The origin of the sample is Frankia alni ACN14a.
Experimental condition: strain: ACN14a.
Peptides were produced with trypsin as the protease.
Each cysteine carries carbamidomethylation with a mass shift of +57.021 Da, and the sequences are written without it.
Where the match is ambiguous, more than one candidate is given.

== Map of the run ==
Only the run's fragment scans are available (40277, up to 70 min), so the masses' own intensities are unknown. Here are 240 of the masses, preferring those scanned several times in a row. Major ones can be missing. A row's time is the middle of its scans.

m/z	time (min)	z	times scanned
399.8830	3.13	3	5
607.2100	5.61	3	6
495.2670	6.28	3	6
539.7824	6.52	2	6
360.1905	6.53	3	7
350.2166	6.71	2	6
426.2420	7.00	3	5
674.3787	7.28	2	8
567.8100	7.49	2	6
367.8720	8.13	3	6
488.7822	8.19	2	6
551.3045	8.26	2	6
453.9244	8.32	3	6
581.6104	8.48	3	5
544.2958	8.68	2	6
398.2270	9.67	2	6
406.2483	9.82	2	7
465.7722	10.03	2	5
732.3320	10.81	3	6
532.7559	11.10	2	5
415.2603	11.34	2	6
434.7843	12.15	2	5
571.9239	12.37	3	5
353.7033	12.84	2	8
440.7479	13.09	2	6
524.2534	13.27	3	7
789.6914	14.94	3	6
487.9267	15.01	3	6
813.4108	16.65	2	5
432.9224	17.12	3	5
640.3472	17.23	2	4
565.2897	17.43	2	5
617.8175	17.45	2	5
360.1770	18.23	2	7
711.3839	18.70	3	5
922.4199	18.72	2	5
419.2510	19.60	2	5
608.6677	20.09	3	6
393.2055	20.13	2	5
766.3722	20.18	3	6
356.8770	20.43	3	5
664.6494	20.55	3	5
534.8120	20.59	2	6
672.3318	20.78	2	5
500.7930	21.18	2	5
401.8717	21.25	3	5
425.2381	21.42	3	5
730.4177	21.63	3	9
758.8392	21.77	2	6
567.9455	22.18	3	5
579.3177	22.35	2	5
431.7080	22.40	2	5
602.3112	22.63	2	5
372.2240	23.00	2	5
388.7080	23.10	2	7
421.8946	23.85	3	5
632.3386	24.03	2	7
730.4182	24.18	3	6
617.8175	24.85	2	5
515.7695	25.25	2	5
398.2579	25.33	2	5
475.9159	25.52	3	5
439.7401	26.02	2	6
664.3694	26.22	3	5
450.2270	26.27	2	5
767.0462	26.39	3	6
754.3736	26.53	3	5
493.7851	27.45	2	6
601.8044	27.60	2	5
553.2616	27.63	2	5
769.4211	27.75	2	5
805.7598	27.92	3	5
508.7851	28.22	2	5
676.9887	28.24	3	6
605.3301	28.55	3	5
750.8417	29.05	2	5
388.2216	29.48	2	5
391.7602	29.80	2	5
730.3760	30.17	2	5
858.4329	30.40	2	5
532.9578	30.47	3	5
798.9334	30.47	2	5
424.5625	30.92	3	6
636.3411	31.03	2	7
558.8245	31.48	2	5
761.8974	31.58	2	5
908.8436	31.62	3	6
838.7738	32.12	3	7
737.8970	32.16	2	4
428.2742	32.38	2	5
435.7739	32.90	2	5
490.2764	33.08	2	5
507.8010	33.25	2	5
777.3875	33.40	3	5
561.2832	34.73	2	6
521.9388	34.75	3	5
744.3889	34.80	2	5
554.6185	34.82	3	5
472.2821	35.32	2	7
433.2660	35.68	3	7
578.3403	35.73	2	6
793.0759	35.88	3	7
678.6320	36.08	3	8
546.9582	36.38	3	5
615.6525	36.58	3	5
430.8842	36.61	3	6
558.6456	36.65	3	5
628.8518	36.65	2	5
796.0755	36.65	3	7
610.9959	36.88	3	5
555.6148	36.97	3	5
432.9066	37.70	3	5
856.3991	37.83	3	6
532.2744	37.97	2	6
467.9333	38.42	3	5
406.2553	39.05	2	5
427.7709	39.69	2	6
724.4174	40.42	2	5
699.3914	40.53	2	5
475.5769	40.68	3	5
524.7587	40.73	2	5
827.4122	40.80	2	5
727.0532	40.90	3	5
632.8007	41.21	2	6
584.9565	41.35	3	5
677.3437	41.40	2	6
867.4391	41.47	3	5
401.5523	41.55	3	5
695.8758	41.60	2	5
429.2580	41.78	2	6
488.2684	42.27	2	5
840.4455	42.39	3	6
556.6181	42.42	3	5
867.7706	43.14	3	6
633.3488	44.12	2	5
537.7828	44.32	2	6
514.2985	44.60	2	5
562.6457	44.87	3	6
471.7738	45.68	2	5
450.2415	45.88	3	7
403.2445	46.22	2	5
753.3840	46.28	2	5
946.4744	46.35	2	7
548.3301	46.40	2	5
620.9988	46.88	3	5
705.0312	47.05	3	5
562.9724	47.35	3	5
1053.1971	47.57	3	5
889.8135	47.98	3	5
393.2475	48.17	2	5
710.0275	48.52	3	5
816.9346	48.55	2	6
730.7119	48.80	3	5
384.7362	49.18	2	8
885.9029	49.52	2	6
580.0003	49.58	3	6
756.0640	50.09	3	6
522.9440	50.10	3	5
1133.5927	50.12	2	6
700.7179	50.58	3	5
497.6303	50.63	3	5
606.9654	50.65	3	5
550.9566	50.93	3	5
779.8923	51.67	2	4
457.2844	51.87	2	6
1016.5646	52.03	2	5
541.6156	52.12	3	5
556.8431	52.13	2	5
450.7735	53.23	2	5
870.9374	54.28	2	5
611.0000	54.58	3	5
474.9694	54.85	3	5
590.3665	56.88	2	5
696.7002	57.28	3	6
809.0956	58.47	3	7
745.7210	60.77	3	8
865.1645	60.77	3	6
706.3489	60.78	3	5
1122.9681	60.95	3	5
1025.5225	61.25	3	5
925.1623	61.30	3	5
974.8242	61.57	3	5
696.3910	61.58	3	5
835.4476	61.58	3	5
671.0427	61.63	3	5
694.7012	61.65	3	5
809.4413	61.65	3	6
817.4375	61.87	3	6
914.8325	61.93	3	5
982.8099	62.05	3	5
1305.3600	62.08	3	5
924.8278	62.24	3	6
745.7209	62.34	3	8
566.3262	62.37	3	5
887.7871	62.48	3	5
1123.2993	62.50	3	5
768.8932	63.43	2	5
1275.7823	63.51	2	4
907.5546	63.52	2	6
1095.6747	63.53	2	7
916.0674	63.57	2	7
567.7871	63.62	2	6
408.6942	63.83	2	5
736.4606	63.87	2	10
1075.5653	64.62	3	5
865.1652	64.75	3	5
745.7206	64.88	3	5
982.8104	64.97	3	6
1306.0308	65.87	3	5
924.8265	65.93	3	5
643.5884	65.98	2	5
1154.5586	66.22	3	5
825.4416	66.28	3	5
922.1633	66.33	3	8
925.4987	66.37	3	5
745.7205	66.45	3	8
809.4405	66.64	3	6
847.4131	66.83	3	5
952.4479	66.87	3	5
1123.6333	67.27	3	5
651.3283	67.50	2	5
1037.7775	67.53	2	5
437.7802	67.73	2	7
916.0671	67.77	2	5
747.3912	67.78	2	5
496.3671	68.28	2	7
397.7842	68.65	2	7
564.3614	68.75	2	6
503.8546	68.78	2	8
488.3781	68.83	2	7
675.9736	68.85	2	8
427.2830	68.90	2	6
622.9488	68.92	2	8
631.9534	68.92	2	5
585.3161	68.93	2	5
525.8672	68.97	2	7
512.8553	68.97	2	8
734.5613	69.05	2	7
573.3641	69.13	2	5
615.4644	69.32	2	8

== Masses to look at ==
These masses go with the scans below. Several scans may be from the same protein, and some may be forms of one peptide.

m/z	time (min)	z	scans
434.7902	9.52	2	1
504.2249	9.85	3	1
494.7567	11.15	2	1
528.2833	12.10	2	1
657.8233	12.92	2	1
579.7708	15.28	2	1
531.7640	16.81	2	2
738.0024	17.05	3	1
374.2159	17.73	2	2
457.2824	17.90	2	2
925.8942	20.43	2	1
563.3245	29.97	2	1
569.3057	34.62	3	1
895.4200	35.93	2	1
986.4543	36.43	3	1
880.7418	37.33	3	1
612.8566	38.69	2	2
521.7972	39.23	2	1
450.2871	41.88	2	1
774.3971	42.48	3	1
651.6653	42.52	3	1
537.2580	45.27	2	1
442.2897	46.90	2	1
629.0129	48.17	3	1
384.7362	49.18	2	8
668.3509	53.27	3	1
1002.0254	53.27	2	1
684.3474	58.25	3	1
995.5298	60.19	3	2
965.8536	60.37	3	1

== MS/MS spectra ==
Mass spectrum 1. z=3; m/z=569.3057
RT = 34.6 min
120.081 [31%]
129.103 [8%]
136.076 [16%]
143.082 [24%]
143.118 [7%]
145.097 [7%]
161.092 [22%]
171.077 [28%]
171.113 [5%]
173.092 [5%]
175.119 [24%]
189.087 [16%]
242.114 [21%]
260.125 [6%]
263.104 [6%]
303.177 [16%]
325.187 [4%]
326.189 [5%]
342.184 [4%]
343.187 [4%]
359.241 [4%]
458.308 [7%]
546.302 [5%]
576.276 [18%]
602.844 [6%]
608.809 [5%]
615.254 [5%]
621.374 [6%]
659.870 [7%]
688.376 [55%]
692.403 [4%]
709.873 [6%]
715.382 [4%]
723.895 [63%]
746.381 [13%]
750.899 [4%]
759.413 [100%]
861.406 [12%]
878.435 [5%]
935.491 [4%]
Assignment: STAAGNLRDQAYVALR - 99%
Marked peaks:
759.413 y14++
723.895 y13++
688.376 y12++
171.077 b2-H2O+
175.119 y1+
143.082 AA internal
161.092 a2+
242.114 b3-H2O+
136.076 Imm-Y
189.087 b2+
659.870 y11++
143.118 VA-CO internal
458.308 y4+
145.097 TA-CO internal
602.844 y10++
621.374 y5+
260.125 b3+
171.113 VA internal
546.302 y9++
173.092 TA internal
750.899 y14-NH3++
715.382 y13-NH3++
692.403 y6+
935.491 y8+
359.241 y3+

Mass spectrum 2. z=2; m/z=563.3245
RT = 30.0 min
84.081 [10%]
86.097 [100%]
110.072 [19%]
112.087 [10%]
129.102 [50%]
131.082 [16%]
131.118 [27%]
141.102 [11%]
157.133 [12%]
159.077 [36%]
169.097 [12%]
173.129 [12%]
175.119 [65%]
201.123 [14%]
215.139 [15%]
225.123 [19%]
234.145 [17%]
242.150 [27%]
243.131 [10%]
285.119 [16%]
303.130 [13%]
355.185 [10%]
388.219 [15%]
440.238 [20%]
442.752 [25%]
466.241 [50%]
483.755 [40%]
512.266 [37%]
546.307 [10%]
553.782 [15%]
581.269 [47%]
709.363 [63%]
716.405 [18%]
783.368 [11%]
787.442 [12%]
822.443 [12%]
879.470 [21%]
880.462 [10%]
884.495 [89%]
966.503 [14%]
Assignment: IQPAGLSVGQR - 99%
Marked peaks:
86.097 Imm-L/I
884.495 y9+
175.119 y1+
242.150 b2+
442.752 y9++
225.123 b2-NH3+
716.405 y7+
787.442 y8+
112.087 Imm-R-NH3

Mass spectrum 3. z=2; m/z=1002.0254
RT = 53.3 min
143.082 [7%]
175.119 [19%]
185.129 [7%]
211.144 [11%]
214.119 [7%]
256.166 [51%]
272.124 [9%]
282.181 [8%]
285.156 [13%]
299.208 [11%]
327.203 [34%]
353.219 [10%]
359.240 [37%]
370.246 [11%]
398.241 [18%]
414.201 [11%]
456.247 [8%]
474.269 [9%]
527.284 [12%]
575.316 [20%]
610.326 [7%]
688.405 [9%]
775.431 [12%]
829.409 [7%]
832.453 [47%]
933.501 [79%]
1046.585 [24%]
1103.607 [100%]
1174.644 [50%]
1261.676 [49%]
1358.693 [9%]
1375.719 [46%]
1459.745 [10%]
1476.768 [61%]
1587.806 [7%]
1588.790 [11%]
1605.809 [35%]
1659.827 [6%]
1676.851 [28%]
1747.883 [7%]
Assignment: AALAAETNSAGLTGSITDALR - 99%
Marked peaks:
1103.607 y11+
933.501 y9+
1476.768 y15+
256.166 b3+
1174.644 y12+
1261.676 y13+
832.453 y8+
1375.719 y14+
359.240 y3+
1605.809 y16+
327.203 b4+
1676.851 y17+
1046.585 y10+
575.316 y5+
175.119 y1+
398.241 b5+
775.431 y7+
527.284 b6+
370.246 a5+
299.208 a4+
1588.790 y16-NH3+
1459.745 y15-NH3+
1358.693 y14-NH3+
272.124 AAE internal
474.269 y4+
688.405 y6+
1587.806 y16-H2O+
185.129 AL internal
610.326 b7-H2O+
1747.883 y18+
143.082 b2+
829.409 b9+
1659.827 y17-NH3+

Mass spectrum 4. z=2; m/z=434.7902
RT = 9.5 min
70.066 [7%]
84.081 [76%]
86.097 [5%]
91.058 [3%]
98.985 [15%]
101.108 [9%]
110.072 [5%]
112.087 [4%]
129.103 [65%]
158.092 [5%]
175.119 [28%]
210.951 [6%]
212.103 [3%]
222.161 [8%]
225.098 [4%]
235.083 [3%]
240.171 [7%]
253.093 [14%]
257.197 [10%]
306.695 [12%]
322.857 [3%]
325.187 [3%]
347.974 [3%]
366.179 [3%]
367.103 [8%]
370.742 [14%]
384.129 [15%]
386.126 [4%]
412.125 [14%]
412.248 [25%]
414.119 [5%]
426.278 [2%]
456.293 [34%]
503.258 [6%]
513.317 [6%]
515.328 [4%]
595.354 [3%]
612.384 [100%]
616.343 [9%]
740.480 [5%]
Assignment: KKPNILR - 99%
Marked peaks:
612.384 y5+
84.081 Imm-K-NH3
175.119 y1+
370.742 y6++
306.695 y5++
257.197 b2+
101.108 a1+
70.066 Imm-P
240.171 b2-NH3+
86.097 Imm-L/I
158.092 y1-NH3+
740.480 y6+
112.087 Imm-R-NH3
515.328 y4+
325.187 PNI internal
595.354 y5-NH3+
426.278 parent-NH3++

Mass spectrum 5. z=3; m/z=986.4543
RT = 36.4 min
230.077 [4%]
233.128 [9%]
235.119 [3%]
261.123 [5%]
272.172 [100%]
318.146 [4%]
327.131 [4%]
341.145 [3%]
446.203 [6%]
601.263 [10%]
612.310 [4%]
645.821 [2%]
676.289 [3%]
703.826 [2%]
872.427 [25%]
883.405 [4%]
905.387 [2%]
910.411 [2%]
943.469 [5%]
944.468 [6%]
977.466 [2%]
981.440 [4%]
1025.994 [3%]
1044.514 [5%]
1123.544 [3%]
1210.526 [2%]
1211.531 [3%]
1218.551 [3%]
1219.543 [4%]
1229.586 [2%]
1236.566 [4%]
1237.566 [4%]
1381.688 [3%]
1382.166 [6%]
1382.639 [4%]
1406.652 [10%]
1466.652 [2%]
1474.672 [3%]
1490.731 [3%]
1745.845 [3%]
Assignment: NDPYGQTEPHAPASPYGQTAPYGPADPR at M+3 - 90%
Marked peaks:
272.172 y2+
872.427 y8+
601.263 PYGPAD internal
233.128 PY-CO internal
446.203 PYGQ internal
944.468 y9+ iso1
943.469 y9+
261.123 PY internal
1044.514 y10+
612.310 y6+
327.131 b3+
230.077 b2+
318.146 PYG internal
235.119 PH internal
341.145 GPAD internal
1211.531 b11+ iso1
1229.586 y12+
1210.526 b11+

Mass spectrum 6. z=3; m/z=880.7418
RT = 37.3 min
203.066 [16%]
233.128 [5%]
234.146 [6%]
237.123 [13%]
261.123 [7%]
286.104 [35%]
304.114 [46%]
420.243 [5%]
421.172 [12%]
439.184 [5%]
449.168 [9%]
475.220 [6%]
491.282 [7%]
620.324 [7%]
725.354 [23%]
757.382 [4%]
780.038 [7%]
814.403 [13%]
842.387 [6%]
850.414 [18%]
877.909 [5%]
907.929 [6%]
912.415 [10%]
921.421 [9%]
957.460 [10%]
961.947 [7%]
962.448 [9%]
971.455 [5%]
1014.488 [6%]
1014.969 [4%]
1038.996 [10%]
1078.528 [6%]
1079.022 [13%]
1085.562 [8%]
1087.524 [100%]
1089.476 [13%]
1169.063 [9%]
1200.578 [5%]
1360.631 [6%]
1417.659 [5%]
Assignment: SDTYPYVDVREDDASIGHEASVSK - 99%
Marked peaks:
1087.524 y20++
304.114 b3+
286.104 b3-H2O+
850.414 y16++
203.066 b2+
1079.022 y20-NH3++
814.403 y8+
1038.996 y19++
957.460 y18++
1169.063 y21++
449.168 b4-H2O+
1085.562 y11+
491.282 y5+
620.324 y6+
261.123 YP internal
907.929 y17++
1078.528 y20-H2O++
475.220 PYVD internal
234.146 y2+
420.243 y4+
233.128 YP-CO internal
1200.578 y12+
757.382 y7+

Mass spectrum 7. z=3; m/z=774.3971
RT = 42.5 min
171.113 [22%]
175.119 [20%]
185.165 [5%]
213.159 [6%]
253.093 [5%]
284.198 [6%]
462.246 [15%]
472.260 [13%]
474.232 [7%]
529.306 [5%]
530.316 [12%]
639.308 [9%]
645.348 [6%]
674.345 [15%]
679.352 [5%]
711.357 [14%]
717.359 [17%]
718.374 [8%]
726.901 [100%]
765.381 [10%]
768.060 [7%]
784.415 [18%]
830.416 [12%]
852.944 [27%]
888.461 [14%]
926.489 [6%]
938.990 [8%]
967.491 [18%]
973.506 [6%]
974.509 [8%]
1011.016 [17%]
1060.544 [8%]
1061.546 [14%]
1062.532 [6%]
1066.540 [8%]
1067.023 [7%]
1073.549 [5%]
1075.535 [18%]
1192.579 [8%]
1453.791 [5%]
Assignment: AVESGTAHDPAVLEPLRDTWR at M+1 - 99%
Marked peaks:
726.901 y12++
852.944 y14++
171.113 b2+
175.119 y1+
967.491 y17++
1075.535 y19++
784.415 y13++
717.359 y19+++
1011.016 y18++
462.246 y3+
674.345 y18+++
888.461 y15++
472.260 y7++
1066.540 y19-H2O++
938.990 y16++
768.060 parent-H2O+++
1067.023 y19-NH3++
926.489 y7-NH3+
213.159 VL internal
284.198 AVL internal
185.165 VL-CO internal
253.093 HD internal

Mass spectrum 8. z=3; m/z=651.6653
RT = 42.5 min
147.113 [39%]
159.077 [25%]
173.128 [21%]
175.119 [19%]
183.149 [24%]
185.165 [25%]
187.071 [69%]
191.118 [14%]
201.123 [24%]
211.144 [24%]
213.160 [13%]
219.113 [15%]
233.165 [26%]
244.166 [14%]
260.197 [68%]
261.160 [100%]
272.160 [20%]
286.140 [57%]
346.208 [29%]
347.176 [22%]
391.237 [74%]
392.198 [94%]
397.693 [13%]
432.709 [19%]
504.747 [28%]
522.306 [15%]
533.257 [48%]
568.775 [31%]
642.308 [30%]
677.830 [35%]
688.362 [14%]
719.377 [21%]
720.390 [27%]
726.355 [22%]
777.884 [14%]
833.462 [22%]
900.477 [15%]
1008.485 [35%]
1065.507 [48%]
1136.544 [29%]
Assignment: GEVLSIAFAGPGQHQDAGAK - 99%
Marked peaks:
187.071 b2+
286.140 b3+
533.257 y11++
1065.507 y11+
147.113 y1+
1008.485 y10+
677.830 y14++
568.775 y12++
642.308 y13++
346.208 y4+
1136.544 y12+
504.747 y10++
185.165 VL-CO internal
159.077 a2+
201.123 y2-NH3+
726.355 y7+
272.160 SIA internal
219.113 AF internal
777.884 y16++
191.118 AF-CO internal
213.160 VL internal

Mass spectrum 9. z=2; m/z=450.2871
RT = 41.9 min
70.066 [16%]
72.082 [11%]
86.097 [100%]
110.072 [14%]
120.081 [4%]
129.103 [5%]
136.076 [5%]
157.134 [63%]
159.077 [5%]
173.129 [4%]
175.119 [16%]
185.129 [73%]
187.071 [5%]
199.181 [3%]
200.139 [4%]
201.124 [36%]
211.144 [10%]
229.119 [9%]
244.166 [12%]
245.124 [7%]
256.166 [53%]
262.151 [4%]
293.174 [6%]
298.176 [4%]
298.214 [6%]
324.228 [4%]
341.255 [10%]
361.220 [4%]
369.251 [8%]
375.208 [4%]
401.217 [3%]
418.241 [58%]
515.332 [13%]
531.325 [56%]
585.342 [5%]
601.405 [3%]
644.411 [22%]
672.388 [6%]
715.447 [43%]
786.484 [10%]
Assignment: LAALLGVSR - 99%
Marked peaks:
86.097 Imm-L/I
185.129 b2+
157.134 a2+
418.241 y4+
531.325 y5+
256.166 b3+
715.447 y7+
644.411 y6+
175.119 y1+
72.082 Imm-V
786.484 y8+
341.255 a4+
369.251 b4+
245.124 y2-NH3+
298.214 ALL internal
262.151 y2+
361.220 y3+
401.217 y4-NH3+

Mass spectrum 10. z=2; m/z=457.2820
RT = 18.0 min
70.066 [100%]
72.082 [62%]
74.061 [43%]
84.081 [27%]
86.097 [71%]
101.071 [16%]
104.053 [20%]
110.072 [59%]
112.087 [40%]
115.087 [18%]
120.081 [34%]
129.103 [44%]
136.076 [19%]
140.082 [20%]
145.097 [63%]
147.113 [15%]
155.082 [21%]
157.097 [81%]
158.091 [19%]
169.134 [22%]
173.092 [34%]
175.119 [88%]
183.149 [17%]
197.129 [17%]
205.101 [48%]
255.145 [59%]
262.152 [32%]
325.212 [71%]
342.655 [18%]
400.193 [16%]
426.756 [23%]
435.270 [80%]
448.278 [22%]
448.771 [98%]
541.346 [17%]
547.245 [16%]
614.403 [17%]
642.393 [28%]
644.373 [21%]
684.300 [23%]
Assignment: RITGLTPR - 98%
Marked peaks:
70.066 Imm-P
448.771 parent-NH3++
175.119 y1+
86.097 Imm-L/I
255.145 y2-NH3+
74.061 Imm-T
112.087 Imm-R-NH3
642.393 b6+
448.278 parent-H2O++
644.373 y6+
158.091 y1-NH3+
614.403 a6+
541.346 b5+

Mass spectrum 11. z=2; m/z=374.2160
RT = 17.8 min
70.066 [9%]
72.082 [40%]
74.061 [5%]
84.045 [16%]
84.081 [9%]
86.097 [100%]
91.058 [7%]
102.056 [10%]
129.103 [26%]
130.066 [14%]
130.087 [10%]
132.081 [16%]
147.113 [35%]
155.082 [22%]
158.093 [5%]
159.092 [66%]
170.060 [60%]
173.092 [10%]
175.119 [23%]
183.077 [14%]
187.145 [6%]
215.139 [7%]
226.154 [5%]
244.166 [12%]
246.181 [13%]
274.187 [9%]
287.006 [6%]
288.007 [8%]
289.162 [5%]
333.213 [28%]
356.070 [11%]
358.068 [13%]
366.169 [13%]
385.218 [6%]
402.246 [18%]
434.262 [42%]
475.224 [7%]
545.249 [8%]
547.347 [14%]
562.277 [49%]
Assignment: EALTSVK - 99%
Marked peaks:
86.097 Imm-L/I
434.262 y4+
72.082 Imm-V
147.113 y1+
333.213 y3+
129.103 y1-H2O+
84.045 Imm-E-H2O
547.347 y5+
183.077 b2-H2O+
246.181 y2+
130.087 y1-NH3+
173.092 a2+
102.056 a1+
84.081 Imm-K-NH3
215.139 LT internal
187.145 LT-CO internal
74.061 Imm-T

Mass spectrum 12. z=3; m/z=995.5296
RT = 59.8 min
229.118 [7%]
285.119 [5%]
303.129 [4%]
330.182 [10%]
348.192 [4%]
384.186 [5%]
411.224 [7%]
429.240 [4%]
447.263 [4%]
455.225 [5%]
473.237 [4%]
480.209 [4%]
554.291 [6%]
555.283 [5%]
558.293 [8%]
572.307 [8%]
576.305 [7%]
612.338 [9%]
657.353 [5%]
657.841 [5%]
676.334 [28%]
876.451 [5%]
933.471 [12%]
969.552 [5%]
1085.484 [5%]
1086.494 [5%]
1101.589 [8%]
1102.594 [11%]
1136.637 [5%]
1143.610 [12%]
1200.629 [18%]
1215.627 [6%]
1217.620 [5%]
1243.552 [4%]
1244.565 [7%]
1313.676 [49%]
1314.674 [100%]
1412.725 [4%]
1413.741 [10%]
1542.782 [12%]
Assignment: SNTVAVVTDGTAVLGLGDIGPLGSLPVM(ox)EGK at M+1 - 90%
Marked peaks:
676.334 y6+
1200.629 y12+
933.471 y9+
1143.610 y11+
612.338 y6-CH4SO+
572.307 b6+
554.291 b6-H2O+
1215.627 b13+
285.119 b3-H2O+
384.186 b4-H2O+
1136.637 y12-CH4SO+
876.451 y8+
555.283 b6-NH3+
455.225 b5-H2O+
303.129 b3+
473.237 b5+
480.209 y4+

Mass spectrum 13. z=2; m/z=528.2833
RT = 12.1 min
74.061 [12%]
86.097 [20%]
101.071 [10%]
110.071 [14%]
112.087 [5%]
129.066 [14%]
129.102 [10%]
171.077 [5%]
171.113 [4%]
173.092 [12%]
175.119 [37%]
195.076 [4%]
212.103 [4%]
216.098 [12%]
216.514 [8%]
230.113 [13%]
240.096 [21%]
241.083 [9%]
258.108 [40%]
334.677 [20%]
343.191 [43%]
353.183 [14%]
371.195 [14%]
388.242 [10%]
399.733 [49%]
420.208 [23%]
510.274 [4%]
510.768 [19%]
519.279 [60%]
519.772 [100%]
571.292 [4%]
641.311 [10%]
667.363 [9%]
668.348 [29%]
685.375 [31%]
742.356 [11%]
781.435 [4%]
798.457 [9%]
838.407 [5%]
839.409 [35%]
Assignment: QELPAEGRR - 99%
Marked peaks:
519.772 parent-NH3++
519.279 parent-H2O++
399.733 y7++
343.191 y6++
258.108 b2+
175.119 y1+
685.375 y6+
668.348 y6-NH3+
240.096 b2-H2O+
334.677 y6-NH3++
86.097 Imm-L/I
371.195 b3+
353.183 b3-H2O+
230.113 a2+
101.071 a1+
388.242 y3+
798.457 y7+
241.083 b2-NH3+
667.363 y6-H2O+
112.087 Imm-R-NH3
781.435 y7-NH3+
571.292 y5-NH3+

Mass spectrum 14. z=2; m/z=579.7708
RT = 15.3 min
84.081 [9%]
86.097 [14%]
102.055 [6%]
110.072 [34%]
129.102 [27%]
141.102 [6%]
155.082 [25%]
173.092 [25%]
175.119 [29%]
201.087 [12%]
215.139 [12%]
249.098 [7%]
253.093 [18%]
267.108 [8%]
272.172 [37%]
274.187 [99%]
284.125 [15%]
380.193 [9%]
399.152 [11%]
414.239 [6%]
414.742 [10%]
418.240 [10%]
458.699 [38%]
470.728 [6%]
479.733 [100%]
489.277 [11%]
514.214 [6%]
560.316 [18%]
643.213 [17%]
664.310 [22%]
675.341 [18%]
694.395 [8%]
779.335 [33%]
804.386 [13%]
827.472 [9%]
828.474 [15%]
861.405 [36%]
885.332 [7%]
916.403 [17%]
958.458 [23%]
Assignment: AEPGEDAATAAR - 99%
Marked peaks:
479.733 y10++
861.405 y9+
175.119 y1+
173.092 a2+
958.458 y10+
675.341 y7+
560.316 y6+
284.125 EPG internal
804.386 y8+
201.087 b2+
399.152 PGED internal
489.277 y5+
418.240 y4+
102.055 Imm-E
470.728 y10-H2O++

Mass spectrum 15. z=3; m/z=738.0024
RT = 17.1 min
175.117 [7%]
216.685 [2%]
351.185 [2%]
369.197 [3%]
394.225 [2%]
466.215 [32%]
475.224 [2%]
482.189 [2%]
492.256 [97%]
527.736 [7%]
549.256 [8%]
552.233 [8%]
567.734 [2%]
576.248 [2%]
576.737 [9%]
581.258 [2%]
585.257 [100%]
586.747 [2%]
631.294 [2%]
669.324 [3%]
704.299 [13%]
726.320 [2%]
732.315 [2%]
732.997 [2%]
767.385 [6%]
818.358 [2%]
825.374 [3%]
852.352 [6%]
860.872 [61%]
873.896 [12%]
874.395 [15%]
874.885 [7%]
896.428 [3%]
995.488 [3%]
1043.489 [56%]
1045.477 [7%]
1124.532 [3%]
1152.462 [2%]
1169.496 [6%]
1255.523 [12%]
Assignment: GHRDPYGRDDPQGGPDPYGR - 90%
Marked peaks:
585.257 b10++
492.256 y4+
860.872 b16++
1043.489 y10+
466.215 b4+
874.395 y16++ iso1
704.299 PYGRDD internal
873.896 y16++
1255.523 y12-H2O+
576.737 b10-NH3++
175.117 y1+
527.736 b9++
852.352 b16-NH3++
1169.496 b10+
825.374 y15++
475.224 y4-NH3+
732.315 parent-NH3+++
351.185 b3+
726.320 b6+
1152.462 b10-NH3+
576.248 b10-H2O++

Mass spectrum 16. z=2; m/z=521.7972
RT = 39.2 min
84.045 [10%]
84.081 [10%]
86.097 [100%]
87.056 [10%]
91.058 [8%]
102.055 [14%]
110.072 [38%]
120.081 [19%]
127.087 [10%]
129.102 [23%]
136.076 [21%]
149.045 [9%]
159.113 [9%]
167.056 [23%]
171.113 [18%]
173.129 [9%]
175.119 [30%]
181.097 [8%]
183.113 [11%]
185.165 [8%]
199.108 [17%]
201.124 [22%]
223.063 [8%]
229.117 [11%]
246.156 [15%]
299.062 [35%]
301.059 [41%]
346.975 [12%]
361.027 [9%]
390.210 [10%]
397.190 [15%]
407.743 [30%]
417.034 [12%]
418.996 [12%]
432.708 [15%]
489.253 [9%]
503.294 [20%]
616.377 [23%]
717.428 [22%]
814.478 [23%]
Assignment: LDPTLLQSR - 99%
Marked peaks:
86.097 Imm-L/I
407.743 y7++
175.119 y1+
814.478 y7+
616.377 y5+
201.124 a2+
717.428 y6+
503.294 y4+
229.117 b2+
390.210 y3+
84.045 Imm-Q-NH3

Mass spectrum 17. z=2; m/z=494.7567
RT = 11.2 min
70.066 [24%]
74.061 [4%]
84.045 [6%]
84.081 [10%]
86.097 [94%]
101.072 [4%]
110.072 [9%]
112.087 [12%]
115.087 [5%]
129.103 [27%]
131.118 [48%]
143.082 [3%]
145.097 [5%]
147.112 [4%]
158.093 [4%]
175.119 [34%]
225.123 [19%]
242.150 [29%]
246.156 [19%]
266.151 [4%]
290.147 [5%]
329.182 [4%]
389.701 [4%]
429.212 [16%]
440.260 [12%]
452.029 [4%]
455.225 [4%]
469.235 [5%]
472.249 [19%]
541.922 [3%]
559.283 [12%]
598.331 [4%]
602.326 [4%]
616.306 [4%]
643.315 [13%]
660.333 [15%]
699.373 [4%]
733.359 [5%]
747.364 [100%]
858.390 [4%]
Assignment: LQSTSPEAR - 99%
Marked peaks:
747.364 y7+
86.097 Imm-L/I
175.119 y1+
242.150 b2+
70.066 Imm-P
472.249 y4+
225.123 b2-NH3+
246.156 y2+
429.212 y8-H2O++
660.333 y6+
112.087 Imm-R-NH3
559.283 y5+
84.045 Imm-E-H2O
74.061 Imm-T
455.225 y4-NH3+
329.182 b3+
158.093 y1-NH3+
858.390 y8-NH3+
101.072 Imm-Q

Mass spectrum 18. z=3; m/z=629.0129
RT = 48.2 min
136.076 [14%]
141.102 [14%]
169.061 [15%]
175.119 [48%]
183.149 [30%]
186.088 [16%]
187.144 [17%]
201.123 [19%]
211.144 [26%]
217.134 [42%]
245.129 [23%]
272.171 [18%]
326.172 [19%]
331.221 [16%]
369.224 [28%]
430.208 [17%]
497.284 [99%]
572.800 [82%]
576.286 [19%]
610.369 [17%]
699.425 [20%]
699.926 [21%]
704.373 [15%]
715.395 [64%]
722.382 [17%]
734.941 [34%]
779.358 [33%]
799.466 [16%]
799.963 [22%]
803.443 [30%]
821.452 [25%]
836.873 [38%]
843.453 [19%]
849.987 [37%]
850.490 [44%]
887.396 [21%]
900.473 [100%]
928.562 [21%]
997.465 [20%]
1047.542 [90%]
Assignment: EVASVHVVPLDELGAPPR - 90%
Marked peaks:
497.284 y5+
1047.542 y10-NH3+
175.119 y1+
803.443 b8-H2O+
369.224 y3+
821.452 b8+
201.123 a2+
326.172 PLD internal
272.171 y2+
610.369 y6+
722.382 b7+
704.373 b7-H2O+

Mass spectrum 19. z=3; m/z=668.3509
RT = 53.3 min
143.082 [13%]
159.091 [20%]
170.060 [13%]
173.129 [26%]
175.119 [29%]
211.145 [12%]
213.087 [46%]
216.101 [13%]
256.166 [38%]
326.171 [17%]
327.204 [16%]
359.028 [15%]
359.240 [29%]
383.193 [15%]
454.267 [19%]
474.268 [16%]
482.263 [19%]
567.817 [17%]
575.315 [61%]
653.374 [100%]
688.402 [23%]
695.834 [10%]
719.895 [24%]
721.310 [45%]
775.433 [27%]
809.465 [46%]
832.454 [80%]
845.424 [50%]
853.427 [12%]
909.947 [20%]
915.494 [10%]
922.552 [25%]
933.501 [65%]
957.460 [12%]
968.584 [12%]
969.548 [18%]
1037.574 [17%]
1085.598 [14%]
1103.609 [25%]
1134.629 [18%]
The same neutral mass as scan 3, at another charge and at about the same time. Shared peaks include scan 3's y3+, y4+, y5+, y6+, y7+, y8+, y9+ and y11+.
Assignment: AALAAETNSAGLTGSITDALR - 99%
Marked peaks:
832.454 y8+
933.501 y9+
575.315 y5+
256.166 b3+
175.119 y1+
359.240 y3+
775.433 y7+
1103.609 y11+
688.402 y6+
474.268 y4+
327.204 b4+
1085.598 y11-H2O+
143.082 b2+
957.460 b11+
915.494 y9-H2O+
Probably co-isolated: SLPDLGVPNLGPR, charge 2, m/z 667.87; its peaks: y6+ 653.374, y8+ 809.465, y9+ 922.552, y10+ 1037.574, y11+ 1134.629

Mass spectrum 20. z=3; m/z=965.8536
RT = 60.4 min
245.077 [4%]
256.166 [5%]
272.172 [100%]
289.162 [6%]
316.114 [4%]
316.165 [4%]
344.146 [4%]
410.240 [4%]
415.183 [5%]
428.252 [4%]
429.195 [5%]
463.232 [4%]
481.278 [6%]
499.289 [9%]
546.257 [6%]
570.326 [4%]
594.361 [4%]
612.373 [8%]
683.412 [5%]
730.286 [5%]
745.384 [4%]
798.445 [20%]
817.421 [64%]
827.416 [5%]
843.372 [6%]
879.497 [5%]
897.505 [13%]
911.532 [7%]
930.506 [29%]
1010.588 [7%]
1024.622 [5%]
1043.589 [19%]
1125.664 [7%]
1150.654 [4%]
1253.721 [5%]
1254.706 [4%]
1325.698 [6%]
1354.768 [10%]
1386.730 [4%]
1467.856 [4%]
Assignment: LAAATALADVIADELADDLIIPSVFDPR - 99%
Marked peaks:
272.172 y2+
817.421 y7+
930.506 y8+
798.445 b9+
1043.589 y9+
897.505 b10+
499.289 b6+
612.373 b7+
1010.588 b11+
1325.698 b14+
481.278 b6-H2O+
546.257 PSVFD internal
415.183 LADD internal
879.497 b10-H2O+
256.166 b3+
683.412 b8+
429.195 IADE internal
594.361 b7-H2O+
344.146 DDL internal
428.252 b5+
410.240 b5-H2O+
245.077 DE internal
316.114 ADE internal
570.326 y10-NH3++
1386.730 y12+
Probably co-isolated: APFFLTQTLLPLLADGGR, charge 2, m/z 965.55; its peaks: y3+ 289.162, b3+ 316.165, b4+ 463.232, y9+ 911.532, y10+ 1024.622, y11+ 1125.664, y12+ 1253.721, y13+ 1354.768, y14+ 1467.856

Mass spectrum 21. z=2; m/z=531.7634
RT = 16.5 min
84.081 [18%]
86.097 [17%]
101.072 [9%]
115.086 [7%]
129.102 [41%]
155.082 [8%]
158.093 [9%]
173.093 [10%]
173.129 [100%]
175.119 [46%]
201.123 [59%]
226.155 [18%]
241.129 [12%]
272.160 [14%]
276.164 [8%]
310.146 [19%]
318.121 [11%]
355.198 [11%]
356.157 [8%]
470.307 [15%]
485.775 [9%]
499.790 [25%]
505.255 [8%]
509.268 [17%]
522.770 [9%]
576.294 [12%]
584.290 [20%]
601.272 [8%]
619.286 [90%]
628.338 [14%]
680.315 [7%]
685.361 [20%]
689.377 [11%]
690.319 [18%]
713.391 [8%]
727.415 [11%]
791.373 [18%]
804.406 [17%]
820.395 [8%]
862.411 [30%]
Assignment: SLATAPGGTCK - 90%
Marked peaks:
173.129 a2+
619.286 y6+
201.123 b2+
129.102 y1-H2O+
862.411 y9+
310.146 y6++
84.081 Imm-K-NH3
791.373 y8+
690.319 y7+
86.097 Imm-L/I
272.160 b3+
355.198 b4-H2O+
173.093 AT internal
522.770 parent-H2O++
155.082 PG internal
601.272 y6-H2O+
Probably co-isolated: TRDLAAVCR, charge 2, m/z 531.28; its peaks: y1+ 175.119, y4+ 505.255, y5+ 576.294, b6+ 628.338, y6+ 689.377, y7+ 804.406

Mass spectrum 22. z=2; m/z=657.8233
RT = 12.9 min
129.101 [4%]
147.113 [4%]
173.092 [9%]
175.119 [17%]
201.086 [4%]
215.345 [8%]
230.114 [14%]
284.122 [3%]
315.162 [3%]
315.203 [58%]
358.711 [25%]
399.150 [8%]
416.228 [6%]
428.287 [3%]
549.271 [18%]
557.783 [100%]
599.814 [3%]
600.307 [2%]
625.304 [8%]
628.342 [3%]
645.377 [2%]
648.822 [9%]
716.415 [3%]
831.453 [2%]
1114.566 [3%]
Against scan 14, this peptide measures about 156.11 Da heavier. Recurring here: that scan's b2+ and y1+. Moved by the same mass, divided by the ion's charge: scan 14's y5+ to 645.377 (y6+ here), y6+ to 716.415 (y7+ here), y7+ to 831.453 (y8+ here), y10+ to 1114.566 (y11+ here), y10++ to 557.783 (y11++ here).
Assignment: AEPGEDAATAARR - 90%
Marked peaks:
557.783 y11++
358.711 y7++
549.271 y11-NH3++
175.119 y1+
648.822 parent-H2O++
173.092 a2+
399.150 PGED internal
416.228 y8++
201.086 b2+
716.415 y7+
284.122 EPG internal
1114.566 y11+
645.377 y6+
831.453 y8+

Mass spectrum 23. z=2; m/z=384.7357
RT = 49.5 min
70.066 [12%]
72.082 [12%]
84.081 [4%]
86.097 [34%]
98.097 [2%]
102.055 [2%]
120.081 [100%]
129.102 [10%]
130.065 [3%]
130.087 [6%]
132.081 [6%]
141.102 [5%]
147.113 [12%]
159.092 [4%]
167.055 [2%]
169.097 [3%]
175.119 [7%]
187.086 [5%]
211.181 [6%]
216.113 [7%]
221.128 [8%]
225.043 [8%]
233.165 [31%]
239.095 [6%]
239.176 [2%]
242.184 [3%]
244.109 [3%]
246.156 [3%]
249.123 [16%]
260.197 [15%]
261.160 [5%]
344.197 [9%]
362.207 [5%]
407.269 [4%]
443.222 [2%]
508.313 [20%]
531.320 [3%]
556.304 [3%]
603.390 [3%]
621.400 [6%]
Assignment: unknown

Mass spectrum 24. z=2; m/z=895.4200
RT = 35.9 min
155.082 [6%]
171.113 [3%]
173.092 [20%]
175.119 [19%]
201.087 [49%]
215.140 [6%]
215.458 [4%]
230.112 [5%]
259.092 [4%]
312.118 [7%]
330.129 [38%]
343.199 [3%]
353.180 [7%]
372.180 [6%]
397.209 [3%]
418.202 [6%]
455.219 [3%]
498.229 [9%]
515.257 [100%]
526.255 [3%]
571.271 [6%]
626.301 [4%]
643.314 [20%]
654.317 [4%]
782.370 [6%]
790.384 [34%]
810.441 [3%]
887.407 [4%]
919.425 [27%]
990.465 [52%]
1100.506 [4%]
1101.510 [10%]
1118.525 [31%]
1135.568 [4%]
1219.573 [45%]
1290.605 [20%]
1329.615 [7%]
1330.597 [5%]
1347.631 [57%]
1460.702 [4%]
Assignment: AEELGATQAEFQPGGER - 99%
Marked peaks:
515.257 y5+
1347.631 y13+
990.465 y9+
201.087 b2+
1219.573 y11+
330.129 b3+
790.384 y7+
1118.525 y10+
919.425 y8+
643.314 y6+
1290.605 y12+
173.092 a2+
175.119 y1+
498.229 y5-NH3+
1329.615 y13-H2O+
312.118 b3-H2O+
782.370 b8-H2O+
418.202 y4+
571.271 b6+
155.082 PG internal
230.112 TQ internal
1330.597 y13-NH3+
1460.702 y14+
259.092 EE internal
1100.506 y10-H2O+
654.317 b7-H2O+
171.113 LG internal
343.199 LGAT internal

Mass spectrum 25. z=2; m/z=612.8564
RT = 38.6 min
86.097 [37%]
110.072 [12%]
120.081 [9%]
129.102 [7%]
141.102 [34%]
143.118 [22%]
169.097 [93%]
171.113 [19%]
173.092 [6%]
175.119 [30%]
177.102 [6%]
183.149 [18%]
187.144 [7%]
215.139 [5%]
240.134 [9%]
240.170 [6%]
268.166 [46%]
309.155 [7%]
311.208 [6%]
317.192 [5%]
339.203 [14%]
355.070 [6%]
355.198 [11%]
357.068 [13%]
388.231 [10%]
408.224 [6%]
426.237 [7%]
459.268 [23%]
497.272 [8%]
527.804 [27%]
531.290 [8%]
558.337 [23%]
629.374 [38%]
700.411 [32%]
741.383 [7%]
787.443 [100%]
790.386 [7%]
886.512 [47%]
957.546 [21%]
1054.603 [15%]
Assignment: VAPAVSAAVAAAAR - 99%
Marked peaks:
787.443 y9+
169.097 AP internal
886.512 y10+
268.166 b3+
629.374 y7+
141.102 AP-CO internal
700.411 y8+
175.119 y1+
527.804 y12++
558.337 y6+
459.268 y5+
143.118 a2+
957.546 y11+
171.113 b2+
1054.603 y12+
339.203 b4+
355.198 PAVS internal
388.231 y4+
240.134 APA internal
497.272 PAVSAA internal
426.237 PAVSA internal
311.208 a4+
240.170 a3+
317.192 y3+

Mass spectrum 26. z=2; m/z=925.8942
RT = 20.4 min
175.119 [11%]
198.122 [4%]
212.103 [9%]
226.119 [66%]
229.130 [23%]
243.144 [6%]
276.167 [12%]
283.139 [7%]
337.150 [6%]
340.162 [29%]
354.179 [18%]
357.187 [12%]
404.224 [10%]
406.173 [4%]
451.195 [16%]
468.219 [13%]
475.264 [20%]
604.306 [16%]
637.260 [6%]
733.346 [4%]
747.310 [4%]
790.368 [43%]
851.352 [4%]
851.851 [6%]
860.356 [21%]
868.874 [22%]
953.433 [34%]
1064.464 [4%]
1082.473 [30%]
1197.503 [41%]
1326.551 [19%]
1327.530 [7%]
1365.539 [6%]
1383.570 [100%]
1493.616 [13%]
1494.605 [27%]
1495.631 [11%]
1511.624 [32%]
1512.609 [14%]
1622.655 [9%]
Assignment: GGPQQGEDEYGEEAQTR - 99%
Marked peaks:
1383.570 y12+
226.119 PQ internal
790.368 y7+
1197.503 y10+
953.433 y8+
1511.624 y13+
1082.473 y9+
340.162 b4+
1494.605 y13-NH3+
868.874 y15++
860.356 y15-NH3++
475.264 y4+
1326.551 y11+
354.179 PQQ internal
604.306 y5+
451.195 b5-NH3+
468.219 b5+
1493.616 y13-H2O+
276.167 y2+
175.119 y1+
404.224 y3+
212.103 b3+
1622.655 y14-NH3+
283.139 GPQ internal
637.260 b7-NH3+
747.310 y13-H2O++
733.346 y6+
1064.464 y9-H2O+
198.122 PQ-CO internal

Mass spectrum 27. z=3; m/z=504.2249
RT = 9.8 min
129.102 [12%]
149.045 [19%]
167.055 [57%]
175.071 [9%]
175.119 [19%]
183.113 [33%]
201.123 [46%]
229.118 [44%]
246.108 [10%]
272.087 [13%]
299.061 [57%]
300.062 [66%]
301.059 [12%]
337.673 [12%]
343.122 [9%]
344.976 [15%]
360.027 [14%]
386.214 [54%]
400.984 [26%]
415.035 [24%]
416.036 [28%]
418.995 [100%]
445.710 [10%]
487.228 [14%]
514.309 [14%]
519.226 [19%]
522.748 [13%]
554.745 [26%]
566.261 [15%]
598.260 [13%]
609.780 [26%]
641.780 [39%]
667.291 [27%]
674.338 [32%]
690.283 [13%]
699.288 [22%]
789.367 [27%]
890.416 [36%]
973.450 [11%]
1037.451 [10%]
Assignment: LDSSAM(ox)TDCKPNR - 99%
Marked peaks:
386.214 y3+
201.123 a2+
229.118 b2+
641.780 y11++
890.416 y7+
674.338 y5+
667.291 y12-CH4SO++
789.367 y6+
609.780 y11-CH4SO++
554.745 y9++
699.288 y12++
519.226 y8++
175.119 y1+
566.261 y10-CH4SO++
514.309 y4+
487.228 y8-CH4SO++
522.748 y9-CH4SO++
598.260 y10++
690.283 y12-H2O++
337.673 y5++
973.450 y8-CH4SO+
445.710 y7++
1037.451 y8+
246.108 SSA internal
175.071 SS internal

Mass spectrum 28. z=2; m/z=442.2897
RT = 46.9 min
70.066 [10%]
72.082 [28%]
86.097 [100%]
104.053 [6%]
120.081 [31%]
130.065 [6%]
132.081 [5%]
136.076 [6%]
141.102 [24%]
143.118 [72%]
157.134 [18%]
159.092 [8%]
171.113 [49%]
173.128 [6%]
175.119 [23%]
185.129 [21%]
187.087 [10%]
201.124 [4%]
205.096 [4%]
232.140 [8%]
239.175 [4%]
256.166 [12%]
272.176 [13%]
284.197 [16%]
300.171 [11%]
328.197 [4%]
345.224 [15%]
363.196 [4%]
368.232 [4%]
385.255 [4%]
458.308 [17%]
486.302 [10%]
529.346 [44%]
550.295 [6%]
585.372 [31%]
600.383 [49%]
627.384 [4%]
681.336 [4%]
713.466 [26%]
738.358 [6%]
Assignment: AVLAAIIGR - 99%
Marked peaks:
86.097 Imm-L/I
143.118 a2+
600.383 y6+
171.113 b2+
529.346 y5+
72.082 Imm-V
713.466 y7+
175.119 y1+
185.129 LA internal
157.134 LA-CO internal
458.308 y4+
284.197 b3+
345.224 y3+
256.166 LAA internal
232.140 y2+
328.197 y3-NH3+

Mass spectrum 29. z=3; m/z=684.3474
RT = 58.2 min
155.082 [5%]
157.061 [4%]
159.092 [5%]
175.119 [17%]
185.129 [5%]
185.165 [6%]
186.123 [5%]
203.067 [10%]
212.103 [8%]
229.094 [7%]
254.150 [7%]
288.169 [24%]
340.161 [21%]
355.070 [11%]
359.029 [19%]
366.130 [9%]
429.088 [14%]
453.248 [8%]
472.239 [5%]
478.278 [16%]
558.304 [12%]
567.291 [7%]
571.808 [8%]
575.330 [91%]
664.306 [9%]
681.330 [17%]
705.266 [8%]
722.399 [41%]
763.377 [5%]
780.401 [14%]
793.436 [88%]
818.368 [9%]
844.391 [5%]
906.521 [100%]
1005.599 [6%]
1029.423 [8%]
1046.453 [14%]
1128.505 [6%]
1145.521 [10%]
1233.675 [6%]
Assignment: SDYPNQINNVLAFPGVFR - 99%
Marked peaks:
906.521 y8+
575.330 y5+
793.436 y7+
722.399 y6+
288.169 y5++
340.161 PNQ internal
175.119 y1+
681.330 PNQINN internal
478.278 y4+
1046.453 b9+
558.304 y5-NH3+
203.067 b2+
1145.521 b10+
366.130 b3+
818.368 b7+
212.103 PN internal
453.248 PNQI internal
1029.423 b9-NH3+
229.094 NN internal
567.291 PNQIN internal
254.150 PGV internal
1233.675 y11+
1128.505 b10-NH3+
185.129 LA internal
155.082 PG internal

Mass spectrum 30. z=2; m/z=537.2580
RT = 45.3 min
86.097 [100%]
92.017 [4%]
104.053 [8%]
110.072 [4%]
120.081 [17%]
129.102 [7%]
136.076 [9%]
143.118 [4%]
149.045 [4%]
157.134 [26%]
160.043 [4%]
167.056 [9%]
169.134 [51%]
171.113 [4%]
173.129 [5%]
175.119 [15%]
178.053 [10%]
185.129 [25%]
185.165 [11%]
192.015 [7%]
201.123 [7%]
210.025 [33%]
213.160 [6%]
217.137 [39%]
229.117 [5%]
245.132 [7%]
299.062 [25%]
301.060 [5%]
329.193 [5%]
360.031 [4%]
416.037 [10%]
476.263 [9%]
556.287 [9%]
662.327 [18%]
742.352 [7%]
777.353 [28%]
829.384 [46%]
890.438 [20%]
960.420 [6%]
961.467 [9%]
Assignment: LMSGEFSFR - 99%
Marked peaks:
86.097 Imm-L/I
829.384 y7+
217.137 a2+
120.081 Imm-F
175.119 y1+
556.287 y4+
104.053 Imm-M
245.132 b2+
742.352 y6+
960.420 y8+
Probably co-isolated: LALDGEFGPR, charge 2, m/z 537.78; its peaks: b2+ 185.129, y3+ 329.193, y4+ 476.263, y6+ 662.327, y7+ 777.353, y8+ 890.438, y9+ 961.467

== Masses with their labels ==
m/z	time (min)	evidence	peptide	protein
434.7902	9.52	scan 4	KKPNILR	rpsR1
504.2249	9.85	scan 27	LDSSAM(ox)TDCKPNR	Uncharacterized protein (Q0RRE0)
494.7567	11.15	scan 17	LQSTSPEAR	MutT/nudix family protein (Q0RG39)
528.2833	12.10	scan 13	QELPAEGRR	MutT/nudix family protein (Q0RG39)
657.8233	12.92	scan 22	AEPGEDAATAARR	MutT/nudix family protein (Q0RG39)
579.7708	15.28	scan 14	AEPGEDAATAAR	MutT/nudix family protein (Q0RG39)
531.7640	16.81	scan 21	SLATAPGGTCK	Uncharacterized protein (Q0RRE0)
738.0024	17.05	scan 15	GHRDPYGRDDPQGGPDPYGR	Uncharacterized protein (Q0RRE0)
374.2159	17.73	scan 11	EALTSVK	Malate dehydrogenase (NAD-dependent malic enzyme, NAD-ME) (Q0RD63)
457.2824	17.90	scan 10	RITGLTPR	rpsR1
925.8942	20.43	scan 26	GGPQQGEDEYGEEAQTR	Uncharacterized protein (Q0RRE0)
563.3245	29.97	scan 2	IQPAGLSVGQR	PNPLA domain-containing protein (Q0RUJ2)
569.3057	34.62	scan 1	STAAGNLRDQAYVALR	HTH gntR-type domain-containing protein (Q0RC02)
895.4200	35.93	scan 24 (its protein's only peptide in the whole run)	AEELGATQAEFQPGGER	VOC domain-containing protein (Q0RSV6) (rests on one peptide)
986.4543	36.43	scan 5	NDPYGQTEPHAPASPYGQTAPYGPADPR at M+3	Uncharacterized protein (Q0RRE0)
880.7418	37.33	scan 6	SDTYPYVDVREDDASIGHEASVSK	sufB
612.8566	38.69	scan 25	VAPAVSAAVAAAAR	Malate dehydrogenase (NAD-dependent malic enzyme, NAD-ME) (Q0RD63)
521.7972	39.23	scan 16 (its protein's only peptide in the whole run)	LDPTLLQSR	xylB (rests on one peptide)
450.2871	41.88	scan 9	LAALLGVSR	HTH gntR-type domain-containing protein (Q0RC02)
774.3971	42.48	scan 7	AVESGTAHDPAVLEPLRDTWR at M+1	HTH gntR-type domain-containing protein (Q0RC02)
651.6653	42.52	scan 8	GEVLSIAFAGPGQHQDAGAK	sufB
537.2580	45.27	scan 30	LMSGEFSFR	HTH gntR-type domain-containing protein (Q0RC02)
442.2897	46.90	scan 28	AVLAAIIGR	phosphate acyltransferase (Q0RDM9)
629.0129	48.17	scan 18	EVASVHVVPLDELGAPPR	MutT/nudix family protein (Q0RG39)
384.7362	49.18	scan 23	unknown	-
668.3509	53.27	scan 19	AALAAETNSAGLTGSITDALR	Malate dehydrogenase (NAD-dependent malic enzyme, NAD-ME) (Q0RD63)
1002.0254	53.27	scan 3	AALAAETNSAGLTGSITDALR	Malate dehydrogenase (NAD-dependent malic enzyme, NAD-ME) (Q0RD63)
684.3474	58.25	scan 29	SDYPNQINNVLAFPGVFR	Malate dehydrogenase (NAD-dependent malic enzyme, NAD-ME) (Q0RD63)
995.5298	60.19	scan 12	SNTVAVVTDGTAVLGLGDIGPLGSLPVM(ox)EGK at M+1	Malate dehydrogenase (NAD-dependent malic enzyme, NAD-ME) (Q0RD63)
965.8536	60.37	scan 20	LAAATALADVIADELADDLIIPSVFDPR	Malate dehydrogenase (NAD-dependent malic enzyme, NAD-ME) (Q0RD63)

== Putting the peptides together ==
- Scans 1, 7, 9 and 30: 4 peptides of HTH gntR-type domain-containing protein (FRAAL6405, Q0RC02). These scans cover residues 9-24, 27-35, 43-51 and 103-123 of its 241 residues.
- Scans 3, 11, 12, 19, 20, 25 and 29: 6 peptides of Malate dehydrogenase (NAD-dependent malic enzyme, NAD-ME) (FRAAL5985, Q0RD63). These scans cover residues 83-113, 247-274, 328-345 and 361-402 of its 409 residues.
- Scans 4 and 10: 2 peptides of Small ribosomal subunit protein bS18A (rpsR1, Q0RTD6). These scans cover residues 13-19 and 48-55 of its 84 residues.
- Scans 5, 15, 21, 26 and 27: 5 peptides of Uncharacterized protein (FRAAL1218, Q0RRE0). These scans cover residues 84-148, 381-393 and 434-444 of its 509 residues.
- Scans 6 and 8: 2 peptides of Transport protein associated with Fe-S cluster assembly (sufB, Q0RH29). These scans cover residues 316-335 and 391-414 of its 470 residues.
- Scans 13, 14, 17, 18 and 22: 5 peptides of MutT/nudix family protein (FRAAL4909, Q0RG39). These scans cover residues 33-41, 82-94 and 135-161 of its 216 residues.